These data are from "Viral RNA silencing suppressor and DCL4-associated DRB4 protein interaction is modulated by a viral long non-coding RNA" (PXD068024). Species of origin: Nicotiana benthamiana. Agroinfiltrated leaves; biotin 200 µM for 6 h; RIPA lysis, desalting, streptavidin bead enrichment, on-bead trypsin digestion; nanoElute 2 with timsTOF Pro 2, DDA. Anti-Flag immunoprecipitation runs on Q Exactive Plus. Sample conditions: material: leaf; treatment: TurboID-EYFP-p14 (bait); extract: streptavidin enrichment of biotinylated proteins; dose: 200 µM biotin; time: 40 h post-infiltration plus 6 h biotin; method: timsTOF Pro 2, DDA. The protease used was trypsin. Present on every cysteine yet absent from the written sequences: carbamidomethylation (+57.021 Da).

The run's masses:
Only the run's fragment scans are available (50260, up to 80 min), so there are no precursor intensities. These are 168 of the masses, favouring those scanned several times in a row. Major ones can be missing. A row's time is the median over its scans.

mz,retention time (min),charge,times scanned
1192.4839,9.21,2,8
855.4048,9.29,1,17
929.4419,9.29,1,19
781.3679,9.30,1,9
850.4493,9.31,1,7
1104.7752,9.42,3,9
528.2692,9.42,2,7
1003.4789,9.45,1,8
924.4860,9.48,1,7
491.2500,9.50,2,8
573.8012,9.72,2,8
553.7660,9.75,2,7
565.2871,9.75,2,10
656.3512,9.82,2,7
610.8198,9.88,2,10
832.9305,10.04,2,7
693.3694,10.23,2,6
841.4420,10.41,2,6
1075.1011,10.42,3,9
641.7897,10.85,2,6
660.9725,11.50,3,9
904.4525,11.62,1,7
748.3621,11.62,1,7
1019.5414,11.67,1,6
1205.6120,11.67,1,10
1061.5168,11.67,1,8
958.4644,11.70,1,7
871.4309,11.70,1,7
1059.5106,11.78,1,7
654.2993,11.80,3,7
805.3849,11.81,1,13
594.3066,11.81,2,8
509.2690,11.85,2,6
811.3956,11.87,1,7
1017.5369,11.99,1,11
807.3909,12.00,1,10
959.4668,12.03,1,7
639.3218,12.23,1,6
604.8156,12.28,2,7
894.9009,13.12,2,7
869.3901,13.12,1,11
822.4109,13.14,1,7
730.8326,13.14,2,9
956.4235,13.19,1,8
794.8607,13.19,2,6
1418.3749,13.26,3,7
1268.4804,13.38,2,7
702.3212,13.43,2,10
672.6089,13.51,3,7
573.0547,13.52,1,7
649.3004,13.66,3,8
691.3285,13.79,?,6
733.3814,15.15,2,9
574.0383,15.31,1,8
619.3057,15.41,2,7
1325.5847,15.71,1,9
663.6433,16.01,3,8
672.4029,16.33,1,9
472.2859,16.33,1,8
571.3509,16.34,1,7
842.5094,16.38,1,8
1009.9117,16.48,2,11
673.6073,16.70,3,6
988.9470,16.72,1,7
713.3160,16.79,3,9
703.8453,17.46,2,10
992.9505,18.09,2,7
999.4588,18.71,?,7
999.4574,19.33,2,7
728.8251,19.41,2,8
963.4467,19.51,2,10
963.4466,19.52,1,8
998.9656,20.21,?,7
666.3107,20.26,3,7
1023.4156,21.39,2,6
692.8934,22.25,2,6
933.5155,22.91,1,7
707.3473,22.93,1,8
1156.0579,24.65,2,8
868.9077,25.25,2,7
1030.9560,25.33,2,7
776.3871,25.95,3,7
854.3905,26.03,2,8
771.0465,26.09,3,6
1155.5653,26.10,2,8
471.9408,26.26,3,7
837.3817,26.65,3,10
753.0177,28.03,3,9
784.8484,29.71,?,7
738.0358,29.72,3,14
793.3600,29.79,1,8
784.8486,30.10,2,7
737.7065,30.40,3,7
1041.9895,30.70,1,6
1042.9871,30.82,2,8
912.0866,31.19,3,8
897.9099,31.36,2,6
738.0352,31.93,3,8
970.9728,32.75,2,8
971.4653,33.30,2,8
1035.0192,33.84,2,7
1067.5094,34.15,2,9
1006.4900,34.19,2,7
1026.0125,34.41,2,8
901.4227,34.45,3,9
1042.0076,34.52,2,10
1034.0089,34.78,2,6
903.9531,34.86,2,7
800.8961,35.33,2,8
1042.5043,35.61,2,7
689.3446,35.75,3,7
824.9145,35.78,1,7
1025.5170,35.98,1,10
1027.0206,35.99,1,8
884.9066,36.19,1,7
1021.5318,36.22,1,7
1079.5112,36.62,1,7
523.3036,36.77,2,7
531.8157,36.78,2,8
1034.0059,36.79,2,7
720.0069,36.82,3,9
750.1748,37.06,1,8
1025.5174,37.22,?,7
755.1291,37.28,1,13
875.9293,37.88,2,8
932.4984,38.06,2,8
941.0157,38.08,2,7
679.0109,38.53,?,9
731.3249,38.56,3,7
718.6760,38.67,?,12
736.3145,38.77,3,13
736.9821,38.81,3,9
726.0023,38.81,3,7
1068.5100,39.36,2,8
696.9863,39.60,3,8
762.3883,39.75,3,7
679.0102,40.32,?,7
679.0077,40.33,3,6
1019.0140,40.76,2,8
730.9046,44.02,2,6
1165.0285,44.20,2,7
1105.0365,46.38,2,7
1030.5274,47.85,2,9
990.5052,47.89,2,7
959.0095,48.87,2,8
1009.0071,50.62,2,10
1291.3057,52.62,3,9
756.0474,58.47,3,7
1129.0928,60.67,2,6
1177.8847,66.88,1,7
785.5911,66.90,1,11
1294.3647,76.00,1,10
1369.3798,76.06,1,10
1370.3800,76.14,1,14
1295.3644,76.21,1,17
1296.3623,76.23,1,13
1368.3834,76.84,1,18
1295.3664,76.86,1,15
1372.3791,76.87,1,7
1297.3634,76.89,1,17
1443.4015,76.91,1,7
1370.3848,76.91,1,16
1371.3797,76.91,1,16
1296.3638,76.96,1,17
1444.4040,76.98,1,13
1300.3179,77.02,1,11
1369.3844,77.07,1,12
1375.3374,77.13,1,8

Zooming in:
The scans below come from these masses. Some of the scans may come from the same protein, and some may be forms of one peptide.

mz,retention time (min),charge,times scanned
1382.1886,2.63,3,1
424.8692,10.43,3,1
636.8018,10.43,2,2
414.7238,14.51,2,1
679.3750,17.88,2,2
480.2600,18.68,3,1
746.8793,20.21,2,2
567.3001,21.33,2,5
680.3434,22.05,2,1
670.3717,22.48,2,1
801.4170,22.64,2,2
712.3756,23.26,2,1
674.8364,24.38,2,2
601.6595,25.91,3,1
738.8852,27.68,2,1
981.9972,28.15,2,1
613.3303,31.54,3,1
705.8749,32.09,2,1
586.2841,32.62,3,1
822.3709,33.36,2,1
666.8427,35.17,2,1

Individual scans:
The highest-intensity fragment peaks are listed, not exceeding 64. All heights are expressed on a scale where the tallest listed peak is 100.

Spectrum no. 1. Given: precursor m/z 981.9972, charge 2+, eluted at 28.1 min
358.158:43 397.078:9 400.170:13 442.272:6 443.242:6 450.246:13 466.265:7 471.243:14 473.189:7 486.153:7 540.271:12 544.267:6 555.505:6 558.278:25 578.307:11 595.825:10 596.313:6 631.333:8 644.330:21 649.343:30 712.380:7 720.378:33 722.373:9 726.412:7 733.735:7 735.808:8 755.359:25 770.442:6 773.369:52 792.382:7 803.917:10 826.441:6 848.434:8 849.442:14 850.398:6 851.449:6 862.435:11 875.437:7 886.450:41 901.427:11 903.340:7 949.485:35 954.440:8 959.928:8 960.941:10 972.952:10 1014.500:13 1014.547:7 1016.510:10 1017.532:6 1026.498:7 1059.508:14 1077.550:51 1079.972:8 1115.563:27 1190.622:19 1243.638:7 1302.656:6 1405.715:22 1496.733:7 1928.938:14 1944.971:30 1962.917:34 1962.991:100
Top candidate: IEDLSSQLQTQAAQQFR
ID confidence: 99%
Could also be: none
Source protein: Nascent polypeptide-associated complex subunit alpha-like protein 2 (LOC104220730, A0A1U7W5R0, Nicotiana sylvestris)
Ions assigned: 1962.991 = prec, 773.369 = b7, 1077.550 = y9, 358.158 = b3, 886.450 = b8, 949.485 = y8, 720.378 = y6, 649.343 = y5, 1115.563 = b10, 755.359 = b7-H2O, 558.278 = b5, 1405.715 = y12, 1190.622 = y10, 471.243 = b4, 1014.500 = b9, 450.246 = y3, 540.271 = b5-H2O, 578.307 = y4, 595.825 = y10++, 848.434 = y7, 1496.733 = b14-NH3, 1243.638 = b11

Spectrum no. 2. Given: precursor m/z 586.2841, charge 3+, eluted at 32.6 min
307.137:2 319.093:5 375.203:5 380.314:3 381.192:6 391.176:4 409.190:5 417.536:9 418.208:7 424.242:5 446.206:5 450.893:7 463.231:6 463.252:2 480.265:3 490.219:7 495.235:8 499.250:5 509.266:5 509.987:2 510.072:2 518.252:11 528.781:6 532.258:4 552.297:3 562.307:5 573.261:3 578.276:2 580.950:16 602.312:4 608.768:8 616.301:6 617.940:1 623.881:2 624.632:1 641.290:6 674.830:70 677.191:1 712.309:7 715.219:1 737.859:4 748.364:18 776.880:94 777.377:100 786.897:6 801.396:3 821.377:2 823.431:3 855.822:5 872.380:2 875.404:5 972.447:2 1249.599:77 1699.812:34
Top candidate: GFGFVNFVNREDAER
ID confidence: 99%
Could also be: none
Source protein: Eukaryotic translation initiation factor 3 subunit G (LOC104243706, A0A1U7Y281, Nicotiana sylvestris)
Ions assigned: 777.377 = y13++ 13C, 776.880 = y13++, 1249.599 = y10, 674.830 = y11++, 1699.812 = y14, 748.364 = y12++, 518.252 = y13+++, 490.219 = y4, 418.208 = int(GFVN), 616.301 = y10-H2O++, 381.192 = a4, 409.190 = b4, 499.250 = y12+++, 375.203 = y3, 391.176 = b4-H2O, 872.380 = y7-NH3

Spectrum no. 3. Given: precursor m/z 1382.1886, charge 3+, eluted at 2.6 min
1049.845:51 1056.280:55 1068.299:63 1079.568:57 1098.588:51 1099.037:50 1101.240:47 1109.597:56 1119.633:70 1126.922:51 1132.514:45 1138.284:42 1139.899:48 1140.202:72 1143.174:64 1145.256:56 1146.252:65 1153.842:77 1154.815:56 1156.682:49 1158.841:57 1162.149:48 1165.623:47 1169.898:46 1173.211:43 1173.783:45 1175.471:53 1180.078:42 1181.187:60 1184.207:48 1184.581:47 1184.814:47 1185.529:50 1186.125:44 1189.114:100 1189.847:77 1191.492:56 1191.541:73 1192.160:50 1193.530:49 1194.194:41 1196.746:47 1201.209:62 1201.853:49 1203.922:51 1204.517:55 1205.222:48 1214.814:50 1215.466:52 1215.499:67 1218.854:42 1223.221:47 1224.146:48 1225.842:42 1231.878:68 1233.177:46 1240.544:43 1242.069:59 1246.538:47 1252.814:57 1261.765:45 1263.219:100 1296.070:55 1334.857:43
Top candidate: none found

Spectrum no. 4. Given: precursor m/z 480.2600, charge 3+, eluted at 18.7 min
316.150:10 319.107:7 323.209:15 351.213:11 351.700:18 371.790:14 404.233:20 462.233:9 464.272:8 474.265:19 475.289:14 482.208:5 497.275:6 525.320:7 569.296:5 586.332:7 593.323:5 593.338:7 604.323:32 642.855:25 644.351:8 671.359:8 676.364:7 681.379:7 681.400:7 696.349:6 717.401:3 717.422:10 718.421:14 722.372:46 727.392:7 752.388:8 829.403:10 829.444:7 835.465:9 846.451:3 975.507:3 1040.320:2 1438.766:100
Top candidate: PGPVIEEIEAEKK
ID confidence: 99%
Could also be: none
Source protein: Nascent polypeptide-associated complex subunit alpha-like protein 2 (LOC104220730, A0A1U7W5R0, Nicotiana sylvestris)
Ions assigned: 722.372 = b7, 604.323 = y5, 642.855 = y11++, 474.265 = prec-H2O+++, 475.289 = y4, 717.422 = y6, 835.465 = b8, 671.359 = y12++, 829.444 = y7-NH3, 681.379 = int(PVIEEI), 593.323 = b6, 975.507 = y8, 846.451 = y7

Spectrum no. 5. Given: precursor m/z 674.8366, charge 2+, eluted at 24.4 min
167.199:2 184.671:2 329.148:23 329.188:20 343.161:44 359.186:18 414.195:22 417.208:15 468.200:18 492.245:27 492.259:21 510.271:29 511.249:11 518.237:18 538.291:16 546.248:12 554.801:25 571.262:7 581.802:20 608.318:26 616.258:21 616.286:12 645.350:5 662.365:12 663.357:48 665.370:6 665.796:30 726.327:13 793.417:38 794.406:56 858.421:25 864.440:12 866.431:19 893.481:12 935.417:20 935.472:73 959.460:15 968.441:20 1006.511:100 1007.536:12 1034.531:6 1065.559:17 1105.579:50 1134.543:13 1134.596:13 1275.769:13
Top candidate: DQVAAAMGIYGPR
ID confidence: 99%
Could also be: none
Source protein: Sedoheptulose-1,7-bisphosphatase, chloroplastic (LOC104226404, A0A1U7WHF7, Nicotiana sylvestris)
Ions assigned: 1006.511 = y10, 935.472 = y9, 1105.579 = y11, 343.161 = b3, 793.417 = y7, 414.195 = b4, 492.259 = y4, 329.188 = y3, 468.200 = b5-NH3, 726.327 = b8-H2O, 864.440 = y8, 662.365 = y6

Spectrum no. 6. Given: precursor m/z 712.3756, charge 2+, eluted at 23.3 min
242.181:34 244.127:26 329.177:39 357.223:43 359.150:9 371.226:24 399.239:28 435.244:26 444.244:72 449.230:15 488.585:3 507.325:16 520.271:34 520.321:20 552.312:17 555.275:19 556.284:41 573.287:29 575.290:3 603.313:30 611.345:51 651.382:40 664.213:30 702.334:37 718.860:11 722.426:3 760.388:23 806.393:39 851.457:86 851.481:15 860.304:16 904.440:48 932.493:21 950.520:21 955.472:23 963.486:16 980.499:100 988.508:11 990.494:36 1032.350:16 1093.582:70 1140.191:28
Top candidate: SDKIEEAVTYLR
ID confidence: 99%
Could also be: none
Source protein: DNA-directed RNA polymerase subunit beta (LOC104242124, A0A1U7Y851, Nicotiana sylvestris)
Ions assigned: 980.499 = y8, 851.457 = y7, 444.244 = b4, 1093.582 = y9, 611.345 = y10++, 651.382 = y5, 702.334 = b6, 573.287 = b5, 244.127 = int(DK), 371.226 = int(KIE), 955.472 = b9-H2O, 555.275 = b5-H2O, 552.312 = y4, 963.486 = y8-NH3, 722.426 = y6

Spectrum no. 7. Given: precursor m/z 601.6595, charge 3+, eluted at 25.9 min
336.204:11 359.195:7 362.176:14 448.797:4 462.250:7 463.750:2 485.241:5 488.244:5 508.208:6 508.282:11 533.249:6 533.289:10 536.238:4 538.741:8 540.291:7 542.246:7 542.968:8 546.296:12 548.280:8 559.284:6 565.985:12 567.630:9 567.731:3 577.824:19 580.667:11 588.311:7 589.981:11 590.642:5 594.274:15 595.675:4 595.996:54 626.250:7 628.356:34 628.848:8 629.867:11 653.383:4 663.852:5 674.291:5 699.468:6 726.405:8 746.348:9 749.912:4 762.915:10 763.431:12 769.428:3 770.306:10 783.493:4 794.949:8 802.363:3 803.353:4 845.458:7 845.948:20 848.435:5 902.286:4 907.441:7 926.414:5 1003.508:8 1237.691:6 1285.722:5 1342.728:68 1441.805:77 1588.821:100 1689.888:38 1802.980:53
Top candidate: LTM(+15.99)VSTEEIILERPR
ID confidence: 99%
Could also be: none
Source protein: Eukaryotic translation initiation factor 3 subunit G (LOC104243706, A0A1U7Y281, Nicotiana sylvestris)
Ions assigned: 1588.821 = y13, 1441.805 = y12, 1342.728 = y11, 595.996 = prec-NH3+++, 1802.980 = prec, 1689.888 = y14, 628.356 = y10++, 577.824 = y9++, 362.176 = b3, 548.280 = b5, 540.291 = y4-NH3, 845.458 = y14++, 1237.691 = y10-H2O, 653.383 = y5-NH3, 783.493 = y6

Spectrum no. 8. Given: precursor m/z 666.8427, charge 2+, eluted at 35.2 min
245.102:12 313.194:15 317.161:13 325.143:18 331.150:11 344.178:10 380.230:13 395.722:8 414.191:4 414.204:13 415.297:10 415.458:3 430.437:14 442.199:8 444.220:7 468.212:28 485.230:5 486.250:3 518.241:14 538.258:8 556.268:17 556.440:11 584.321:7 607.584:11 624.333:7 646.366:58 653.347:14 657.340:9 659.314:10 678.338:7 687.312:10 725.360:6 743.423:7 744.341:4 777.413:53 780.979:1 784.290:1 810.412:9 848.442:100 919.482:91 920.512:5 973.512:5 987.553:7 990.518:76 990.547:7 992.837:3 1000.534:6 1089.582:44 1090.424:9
Top candidate: DQVAAAMGIFGPR
ID confidence: 99%
Could also be: none
Source protein: a variant or close relative of Sedoheptulose-1,7-bisphosphatase, chloroplastic (LOC104226404, A0A1U7WHF7, Nicotiana sylvestris)
Ions assigned: 848.442 = y8, 919.482 = y9, 990.518 = y10, 646.366 = y6, 777.413 = y7, 1089.582 = y11, 468.212 = b5-NH3, 556.268 = b6, 414.204 = b4, 687.312 = b7, 659.314 = a7, 538.258 = b6-H2O, 485.230 = b5, 744.341 = b8

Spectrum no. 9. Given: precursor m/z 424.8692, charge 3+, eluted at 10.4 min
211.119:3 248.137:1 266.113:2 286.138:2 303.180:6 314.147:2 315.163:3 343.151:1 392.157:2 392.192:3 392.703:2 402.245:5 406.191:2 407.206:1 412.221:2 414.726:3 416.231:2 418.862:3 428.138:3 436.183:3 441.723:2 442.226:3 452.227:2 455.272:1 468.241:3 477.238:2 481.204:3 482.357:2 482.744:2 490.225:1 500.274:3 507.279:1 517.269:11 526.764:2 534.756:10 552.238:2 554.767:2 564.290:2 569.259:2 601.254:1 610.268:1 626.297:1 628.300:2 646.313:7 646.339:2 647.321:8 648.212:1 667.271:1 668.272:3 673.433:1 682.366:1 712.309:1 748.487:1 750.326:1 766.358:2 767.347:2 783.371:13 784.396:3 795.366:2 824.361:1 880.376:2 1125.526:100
Top candidate: FGDAVHEDVGAR
ID confidence: 99%
Could also be: none
Source protein: Eukaryotic translation initiation factor 3 subunit G (LOC104243706, A0A1U7Y281, Nicotiana sylvestris)
Ions assigned: 1125.526 = y11, 783.371 = y7, 517.269 = y5, 534.756 = y10++, 646.313 = y6, 303.180 = y3, 402.245 = y4, 392.192 = y7++, 481.204 = int(VHED), 418.862 = prec-H2O+++, 436.183 = b8++, 468.241 = y9-H2O++, 628.300 = y6-H2O, 314.147 = b6++, 477.238 = y9++, 286.138 = int(DAV), 441.723 = y8++, 490.225 = b5

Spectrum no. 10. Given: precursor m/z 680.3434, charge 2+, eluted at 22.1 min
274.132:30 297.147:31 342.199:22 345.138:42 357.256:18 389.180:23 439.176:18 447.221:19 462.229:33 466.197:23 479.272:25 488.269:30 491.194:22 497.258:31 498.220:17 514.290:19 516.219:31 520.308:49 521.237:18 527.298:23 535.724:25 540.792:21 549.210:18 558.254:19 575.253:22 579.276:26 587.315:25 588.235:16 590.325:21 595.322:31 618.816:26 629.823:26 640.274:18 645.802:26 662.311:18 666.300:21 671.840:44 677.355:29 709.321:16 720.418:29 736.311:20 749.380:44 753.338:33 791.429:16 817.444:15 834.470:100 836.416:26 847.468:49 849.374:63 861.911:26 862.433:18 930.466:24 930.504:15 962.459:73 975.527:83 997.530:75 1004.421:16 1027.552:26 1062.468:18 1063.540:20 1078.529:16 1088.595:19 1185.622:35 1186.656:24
Top candidate: SSSTYNLSYPIK
ID confidence: 99%
Could also be: none
Source protein: Actin-related protein 3 (LOC104229880, A0A1U7WUD0, Nicotiana sylvestris)
Ions assigned: 834.470 = y7, 997.530 = y8, 520.308 = y4, 671.840 = prec-NH3++, 345.138 = b4-H2O, 1185.622 = y10, 753.338 = b7, 720.418 = y6, 540.792 = y9-H2O++, 590.325 = y5-NH3, 736.311 = b7-NH3, 357.256 = y3, 817.444 = y7-NH3

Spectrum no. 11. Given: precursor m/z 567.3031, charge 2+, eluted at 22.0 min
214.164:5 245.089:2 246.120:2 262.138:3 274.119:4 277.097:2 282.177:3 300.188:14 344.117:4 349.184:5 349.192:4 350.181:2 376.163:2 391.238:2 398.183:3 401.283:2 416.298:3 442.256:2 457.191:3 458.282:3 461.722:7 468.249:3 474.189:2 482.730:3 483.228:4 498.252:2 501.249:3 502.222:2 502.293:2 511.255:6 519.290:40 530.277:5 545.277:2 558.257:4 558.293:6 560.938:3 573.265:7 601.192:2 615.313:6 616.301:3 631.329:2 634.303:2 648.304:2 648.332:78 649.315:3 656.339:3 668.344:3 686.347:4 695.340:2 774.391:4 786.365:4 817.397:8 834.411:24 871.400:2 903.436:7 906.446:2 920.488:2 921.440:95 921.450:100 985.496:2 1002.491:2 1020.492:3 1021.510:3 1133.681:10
Top candidate: LVSWEAVSSR
ID confidence: 99%
Could also be: none
Source protein: Superoxide dismutase (LOC107805394, W0KRH1, Nicotiana tabacum)
Ions assigned: 921.440 = y8, 648.332 = y6, 519.290 = y5, 834.411 = y7, 300.188 = b3, 817.397 = y7-NH3, 903.436 = y8-H2O, 558.293 = prec-H2O++, 615.313 = b5, 349.184 = y3, 686.347 = b6, 274.119 = int(SW), 282.177 = b3-H2O, 668.344 = b6-H2O, 1020.492 = y9, 1002.491 = y9-H2O

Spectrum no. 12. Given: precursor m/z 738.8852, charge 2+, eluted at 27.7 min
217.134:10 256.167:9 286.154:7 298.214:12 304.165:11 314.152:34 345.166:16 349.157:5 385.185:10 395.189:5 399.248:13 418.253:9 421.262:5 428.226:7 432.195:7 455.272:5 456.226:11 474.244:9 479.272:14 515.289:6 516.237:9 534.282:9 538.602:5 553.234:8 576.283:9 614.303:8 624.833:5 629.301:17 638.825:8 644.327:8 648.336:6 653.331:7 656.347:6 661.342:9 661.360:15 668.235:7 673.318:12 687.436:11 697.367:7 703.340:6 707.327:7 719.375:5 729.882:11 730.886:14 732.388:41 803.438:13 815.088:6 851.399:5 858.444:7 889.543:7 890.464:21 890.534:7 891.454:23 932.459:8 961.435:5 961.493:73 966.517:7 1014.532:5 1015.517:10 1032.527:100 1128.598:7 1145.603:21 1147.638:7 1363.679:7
Top candidate: LSMIAASAAQELGSK
ID confidence: 99%
Could also be: none
Source protein: Probable ADP-ribosylation factor GTPase-activating protein AGD6 (LOC104249457, A0A1U7YZQ4, Nicotiana sylvestris)
Ions assigned: 1032.527 = y11, 961.493 = y10, 732.388 = y7, 314.152 = b3-H2O, 890.464 = y9, 1145.603 = y12, 661.360 = y6, 803.438 = y8, 304.165 = a3, 729.882 = prec-H2O++, 1015.517 = y11-NH3, 256.167 = int(IAA), 638.825 = y13++, 644.327 = y6-NH3, 1363.679 = y14, 1128.598 = y12-NH3, 656.347 = b7-H2O, 515.289 = y5-H2O, 1014.532 = y11-H2O

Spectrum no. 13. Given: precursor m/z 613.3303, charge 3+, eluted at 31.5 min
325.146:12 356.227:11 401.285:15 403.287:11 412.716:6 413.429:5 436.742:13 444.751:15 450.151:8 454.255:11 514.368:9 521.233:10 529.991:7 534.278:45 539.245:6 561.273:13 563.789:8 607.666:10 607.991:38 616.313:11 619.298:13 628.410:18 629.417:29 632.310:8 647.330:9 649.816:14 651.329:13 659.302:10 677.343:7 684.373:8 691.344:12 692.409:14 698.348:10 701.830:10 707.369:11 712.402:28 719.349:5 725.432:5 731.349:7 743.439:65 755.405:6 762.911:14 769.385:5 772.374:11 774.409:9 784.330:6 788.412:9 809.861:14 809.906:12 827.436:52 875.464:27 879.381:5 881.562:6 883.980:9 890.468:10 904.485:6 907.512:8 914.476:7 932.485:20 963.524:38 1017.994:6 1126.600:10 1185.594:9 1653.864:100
Top candidate: AINKLN(+0.98)GYGYDNLILR
ID confidence: 80%
Could also be: AIN(+0.98)KLNGYGYDNLILR [15%]
Source protein: Eukaryotic translation initiation factor 3 subunit G (LOC104243706, A0A1U7Y281, Nicotiana sylvestris)
Ions assigned (first sequence): 1653.864 = y14, 743.439 = y6, 827.436 = y14++, 963.524 = y8, 712.402 = b7, 875.464 = b8, 932.485 = b9, 628.410 = y5, 401.285 = y3, 444.751 = y7-H2O++, 649.816 = y11++, 356.227 = int(INK), 1126.600 = y9, 607.666 = prec-NH3+++, 514.368 = y4, 883.980 = y15++, 563.789 = y9++, 914.476 = b9-H2O, 904.485 = a9, 719.349 = b13++, 725.432 = y6-H2O

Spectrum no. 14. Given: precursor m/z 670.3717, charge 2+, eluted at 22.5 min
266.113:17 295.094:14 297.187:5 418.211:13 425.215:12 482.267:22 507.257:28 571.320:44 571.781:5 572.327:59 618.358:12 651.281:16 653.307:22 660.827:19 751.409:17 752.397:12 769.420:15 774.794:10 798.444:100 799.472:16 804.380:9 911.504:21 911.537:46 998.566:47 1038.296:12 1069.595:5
Top candidate: VGNASIQVPLGER
ID confidence: 90%
Could also be: none
Source protein: BEACH domain-containing protein lvsA isoform X1 (LOC104234757, A0A1U7X3K5, Nicotiana sylvestris)
Ions assigned: 798.444 = y7, 998.566 = y9, 911.537 = y8, 571.320 = y5, 751.409 = b8-H2O, 769.420 = b8, 752.397 = b8-NH3, 1069.595 = y10

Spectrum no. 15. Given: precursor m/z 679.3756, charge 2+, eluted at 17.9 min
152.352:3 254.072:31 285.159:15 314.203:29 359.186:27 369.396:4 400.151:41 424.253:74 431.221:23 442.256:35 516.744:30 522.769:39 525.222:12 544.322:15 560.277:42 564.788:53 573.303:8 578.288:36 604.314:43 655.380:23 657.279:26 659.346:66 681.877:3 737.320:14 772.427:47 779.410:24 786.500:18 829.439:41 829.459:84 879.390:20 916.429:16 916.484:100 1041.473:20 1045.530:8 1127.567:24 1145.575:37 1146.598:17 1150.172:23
Top candidate: LVTQSGLDLQQR
ID confidence: 99%
Could also be: none
Source protein: DNA-directed RNA polymerase subunit beta (LOC104242124, A0A1U7Y851, Nicotiana sylvestris)
Ions assigned: 916.484 = y8, 829.459 = y7, 424.253 = b4-H2O, 659.346 = y5, 564.788 = y10-NH3++, 772.427 = y6, 522.769 = y9++, 1145.575 = y10, 314.203 = b3, 1127.567 = y10-H2O, 544.322 = y4, 573.303 = y10++

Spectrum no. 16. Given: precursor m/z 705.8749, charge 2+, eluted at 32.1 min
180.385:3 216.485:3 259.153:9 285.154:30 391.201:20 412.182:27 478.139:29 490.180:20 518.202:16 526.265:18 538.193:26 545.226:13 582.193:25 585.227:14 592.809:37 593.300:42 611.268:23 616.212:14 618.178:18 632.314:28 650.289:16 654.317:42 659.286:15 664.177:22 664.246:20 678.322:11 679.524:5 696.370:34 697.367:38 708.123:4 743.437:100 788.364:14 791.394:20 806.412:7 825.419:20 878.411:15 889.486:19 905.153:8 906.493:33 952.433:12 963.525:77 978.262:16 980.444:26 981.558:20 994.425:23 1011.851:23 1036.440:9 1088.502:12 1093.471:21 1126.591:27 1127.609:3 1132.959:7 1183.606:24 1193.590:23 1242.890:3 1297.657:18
Top candidate: LNGYGYDNLILR
ID confidence: 99%
Could also be: none
Source protein: Eukaryotic translation initiation factor 3 subunit G (LOC104243706, A0A1U7Y281, Nicotiana sylvestris)
Ions assigned: 743.437 = y6, 963.525 = y8, 697.367 = prec-NH3++, 906.493 = y7, 285.154 = b3, 1126.591 = y9, 1183.606 = y10, 889.486 = y7-NH3, 1297.657 = y11, 650.289 = b6-H2O

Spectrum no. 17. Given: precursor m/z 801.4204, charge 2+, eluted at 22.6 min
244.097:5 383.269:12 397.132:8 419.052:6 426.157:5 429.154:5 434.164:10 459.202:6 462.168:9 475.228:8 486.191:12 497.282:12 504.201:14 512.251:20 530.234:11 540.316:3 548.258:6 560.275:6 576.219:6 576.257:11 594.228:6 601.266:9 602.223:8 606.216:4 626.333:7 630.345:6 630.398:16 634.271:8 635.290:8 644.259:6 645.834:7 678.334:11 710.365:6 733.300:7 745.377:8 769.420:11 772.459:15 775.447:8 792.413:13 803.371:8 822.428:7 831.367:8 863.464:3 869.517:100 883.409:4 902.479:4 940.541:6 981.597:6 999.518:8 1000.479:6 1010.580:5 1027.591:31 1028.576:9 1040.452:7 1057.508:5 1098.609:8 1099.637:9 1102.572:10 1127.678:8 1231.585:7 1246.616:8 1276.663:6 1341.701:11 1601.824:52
Top candidate: LM(+15.99)GGEASAPAAATAVLR
ID confidence: 90%
Could also be: none
Source protein: BEACH domain-containing protein lvsA isoform X1 (LOC104234757, A0A1U7X3K5, Nicotiana sylvestris)
Ions assigned: 869.517 = y9, 1601.824 = prec, 1027.591 = y11, 630.398 = y6, 772.459 = y8, 504.201 = b5, 792.413 = prec-H2O++, 486.191 = b5-H2O, 1341.701 = y15, 1098.609 = y12, 733.300 = b8, 940.541 = y10, 644.259 = b7-H2O, 1010.580 = y11-NH3, 883.409 = b10-H2O

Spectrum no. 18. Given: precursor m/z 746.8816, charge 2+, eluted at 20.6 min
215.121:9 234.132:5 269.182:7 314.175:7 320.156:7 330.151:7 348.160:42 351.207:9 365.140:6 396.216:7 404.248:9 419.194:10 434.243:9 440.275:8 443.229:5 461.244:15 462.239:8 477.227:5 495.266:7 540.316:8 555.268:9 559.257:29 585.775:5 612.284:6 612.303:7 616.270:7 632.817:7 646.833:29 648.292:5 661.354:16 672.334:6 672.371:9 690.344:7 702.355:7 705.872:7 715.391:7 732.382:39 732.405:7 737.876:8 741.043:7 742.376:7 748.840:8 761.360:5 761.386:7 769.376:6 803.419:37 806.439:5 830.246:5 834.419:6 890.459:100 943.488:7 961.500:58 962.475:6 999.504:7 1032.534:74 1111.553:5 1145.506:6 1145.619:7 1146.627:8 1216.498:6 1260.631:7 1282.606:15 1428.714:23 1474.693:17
Relative to scan 12, the neutral mass is about 15.99 Da heavier. Recurring here: that scan's y6, y7, y8, y9, y10, y11 and y12. Moved by the same mass, divided by the ion's charge: that scan's y13++ to 646.833.
Top candidate: LSM(+15.99)IAASAAQELGSK
ID confidence: 99%
Could also be: none
Source protein: Probable ADP-ribosylation factor GTPase-activating protein AGD6 (LOC104249457, A0A1U7YZQ4, Nicotiana sylvestris)
Ions assigned: 890.459 = y9, 1032.534 = y11, 961.500 = y10, 348.160 = b3, 732.382 = y7, 803.419 = y8, 646.833 = y13++, 661.354 = y6, 461.244 = b4, 419.194 = int(SM(+15.99)IA), 404.248 = y4, 1146.627 = y12 13C, 737.876 = prec-H2O++, 1145.619 = y12, 761.386 = b8, 330.151 = b3-H2O, 943.488 = y10-H2O, 690.344 = b7, 672.334 = b7-H2O, 443.229 = b4-H2O

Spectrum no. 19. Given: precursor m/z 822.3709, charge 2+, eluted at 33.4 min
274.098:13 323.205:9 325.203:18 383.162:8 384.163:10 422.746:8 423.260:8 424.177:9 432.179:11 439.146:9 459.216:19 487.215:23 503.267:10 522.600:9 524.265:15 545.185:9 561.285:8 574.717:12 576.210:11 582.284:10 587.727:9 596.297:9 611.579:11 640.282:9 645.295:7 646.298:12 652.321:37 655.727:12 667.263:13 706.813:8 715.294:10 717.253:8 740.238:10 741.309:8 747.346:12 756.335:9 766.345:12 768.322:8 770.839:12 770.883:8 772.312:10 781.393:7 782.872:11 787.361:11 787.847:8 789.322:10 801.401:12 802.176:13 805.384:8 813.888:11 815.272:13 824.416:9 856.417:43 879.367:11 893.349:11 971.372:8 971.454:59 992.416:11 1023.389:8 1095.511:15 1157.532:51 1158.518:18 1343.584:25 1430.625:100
Top candidate: NVSGEWDGFGAEFTK
ID confidence: 99%
Could also be: none
Source protein: Uncharacterized protein LOC107807925 (LOC107807925, A0A1S4BG73, Nicotiana tabacum)
Ions assigned: 1430.625 = y13, 971.454 = y9, 1157.532 = y10, 856.417 = y8, 652.321 = y6, 1343.584 = y12, 487.215 = b5, 524.265 = y4, 992.416 = b9, 756.335 = y14-H2O++, 706.813 = y13-H2O++, 781.393 = y7-H2O

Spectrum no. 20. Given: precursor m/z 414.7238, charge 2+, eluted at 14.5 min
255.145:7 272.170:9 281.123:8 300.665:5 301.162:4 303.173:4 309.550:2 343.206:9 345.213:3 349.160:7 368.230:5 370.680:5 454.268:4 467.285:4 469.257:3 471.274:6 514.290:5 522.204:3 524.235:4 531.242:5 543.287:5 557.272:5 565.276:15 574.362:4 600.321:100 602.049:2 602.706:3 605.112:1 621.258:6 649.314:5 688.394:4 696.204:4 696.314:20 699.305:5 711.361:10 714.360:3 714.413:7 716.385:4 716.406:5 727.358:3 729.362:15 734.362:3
Top candidate: VEWAAPR
ID confidence: 95%
Could also be: none
Source protein: Eukaryotic translation initiation factor 3 subunit G (LOC104243706, A0A1U7Y281, Nicotiana sylvestris)
Ions assigned: 600.321 = y5, 729.362 = y6, 343.206 = y3, 272.170 = y2, 255.145 = y2-NH3, 300.665 = y5++, 557.272 = b5

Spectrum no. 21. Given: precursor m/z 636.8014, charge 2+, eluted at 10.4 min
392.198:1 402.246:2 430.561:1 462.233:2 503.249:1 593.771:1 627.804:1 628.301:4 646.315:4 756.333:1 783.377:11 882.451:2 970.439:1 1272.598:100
The same neutral mass as scan 9, in a different charge state and at about the same time. The peaks in common include that scan's y4, y6, y7 and y7++.
Top candidate: FGDAVHEDVGAR
ID confidence: 99%
Could also be: none
Source protein: Eukaryotic translation initiation factor 3 subunit G (LOC104243706, A0A1U7Y281, Nicotiana sylvestris)
Ions assigned: 1272.598 = prec, 783.377 = y7, 646.315 = y6, 628.301 = prec-NH3++, 402.246 = y4, 882.451 = y8, 627.804 = prec-H2O++, 970.439 = b9, 756.333 = b7, 392.198 = y7++

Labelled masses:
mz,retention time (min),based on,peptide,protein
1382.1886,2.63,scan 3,unassigned,-
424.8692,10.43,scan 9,FGDAVHEDVGAR,Eukaryotic translation initiation factor 3 subunit G (A0A1U7Y281)
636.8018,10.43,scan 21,FGDAVHEDVGAR,Eukaryotic translation initiation factor 3 subunit G (A0A1U7Y281)
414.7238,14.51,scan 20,VEWAAPR,Eukaryotic translation initiation factor 3 subunit G (A0A1U7Y281)
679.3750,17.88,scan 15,LVTQSGLDLQQR,DNA-directed RNA polymerase subunit beta (A0A1U7Y851)
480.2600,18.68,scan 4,PGPVIEEIEAEKK,Nascent polypeptide-associated complex subunit alpha-like protein 2 (A0A1U7W5R0)
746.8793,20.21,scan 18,LSM(+15.99)IAASAAQELGSK,Probable ADP-ribosylation factor GTPase-activating protein AGD6 (A0A1U7YZQ4)
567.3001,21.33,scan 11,LVSWEAVSSR,Superoxide dismutase (W0KRH1)
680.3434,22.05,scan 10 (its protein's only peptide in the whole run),SSSTYNLSYPIK,Actin-related protein 3 (A0A1U7WUD0) (rests on one peptide)
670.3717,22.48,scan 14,VGNASIQVPLGER,BEACH domain-containing protein lvsA isoform X1 (A0A1U7X3K5)
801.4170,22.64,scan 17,LM(+15.99)GGEASAPAAATAVLR,BEACH domain-containing protein lvsA isoform X1 (A0A1U7X3K5)
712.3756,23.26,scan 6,SDKIEEAVTYLR,DNA-directed RNA polymerase subunit beta (A0A1U7Y851)
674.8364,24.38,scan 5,DQVAAAMGIYGPR,"Sedoheptulose-1,7-bisphosphatase, chloroplastic (A0A1U7WHF7)"
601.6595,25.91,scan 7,LTM(+15.99)VSTEEIILERPR,Eukaryotic translation initiation factor 3 subunit G (A0A1U7Y281)
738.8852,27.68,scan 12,LSMIAASAAQELGSK,Probable ADP-ribosylation factor GTPase-activating protein AGD6 (A0A1U7YZQ4)
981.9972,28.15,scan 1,IEDLSSQLQTQAAQQFR,Nascent polypeptide-associated complex subunit alpha-like protein 2 (A0A1U7W5R0)
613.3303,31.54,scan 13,AINKLN(+0.98)GYGYDNLILR (site uncertain),Eukaryotic translation initiation factor 3 subunit G (A0A1U7Y281)
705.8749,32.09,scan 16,LNGYGYDNLILR,Eukaryotic translation initiation factor 3 subunit G (A0A1U7Y281)
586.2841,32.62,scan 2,GFGFVNFVNREDAER,Eukaryotic translation initiation factor 3 subunit G (A0A1U7Y281)
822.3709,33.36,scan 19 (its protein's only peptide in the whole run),NVSGEWDGFGAEFTK,Uncharacterized protein LOC107807925 (A0A1S4BG73) (rests on one peptide)
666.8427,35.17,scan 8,DQVAAAMGIFGPR,"a variant or close relative of Sedoheptulose-1,7-bisphosphatase, chloroplastic (A0A1U7WHF7)"

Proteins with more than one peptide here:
- Scans 1 and 4: 2 peptides of Nascent polypeptide-associated complex subunit alpha-like protein 2 (LOC104220730, A0A1U7W5R0, Nicotiana sylvestris). These scans cover residues 2-14 and 118-134 of its 207 residues.
- Scans 2, 7, 9, 13, 16, 20 and 21: 6 peptides of Eukaryotic translation initiation factor 3 subunit G (LOC104243706, A0A1U7Y281, Nicotiana sylvestris). These scans cover residues 84-110 and 255-292 of its 294 residues.
- Scans 5 and 8: 2 peptides of Sedoheptulose-1,7-bisphosphatase, chloroplastic (LOC104226404, A0A1U7WHF7, Nicotiana sylvestris) or of its close relatives.
- Scans 6 and 15: 2 peptides of DNA-directed RNA polymerase subunit beta (LOC104242124, A0A1U7Y851, Nicotiana sylvestris). These scans cover residues 448-459 and 588-599 of its 1185 residues.
- Scans 14 and 17: 2 peptides of BEACH domain-containing protein lvsA isoform X1 (LOC104234757, A0A1U7X3K5, Nicotiana sylvestris). These scans cover residues 1066-1078 and 1881-1897 of its 3595 residues.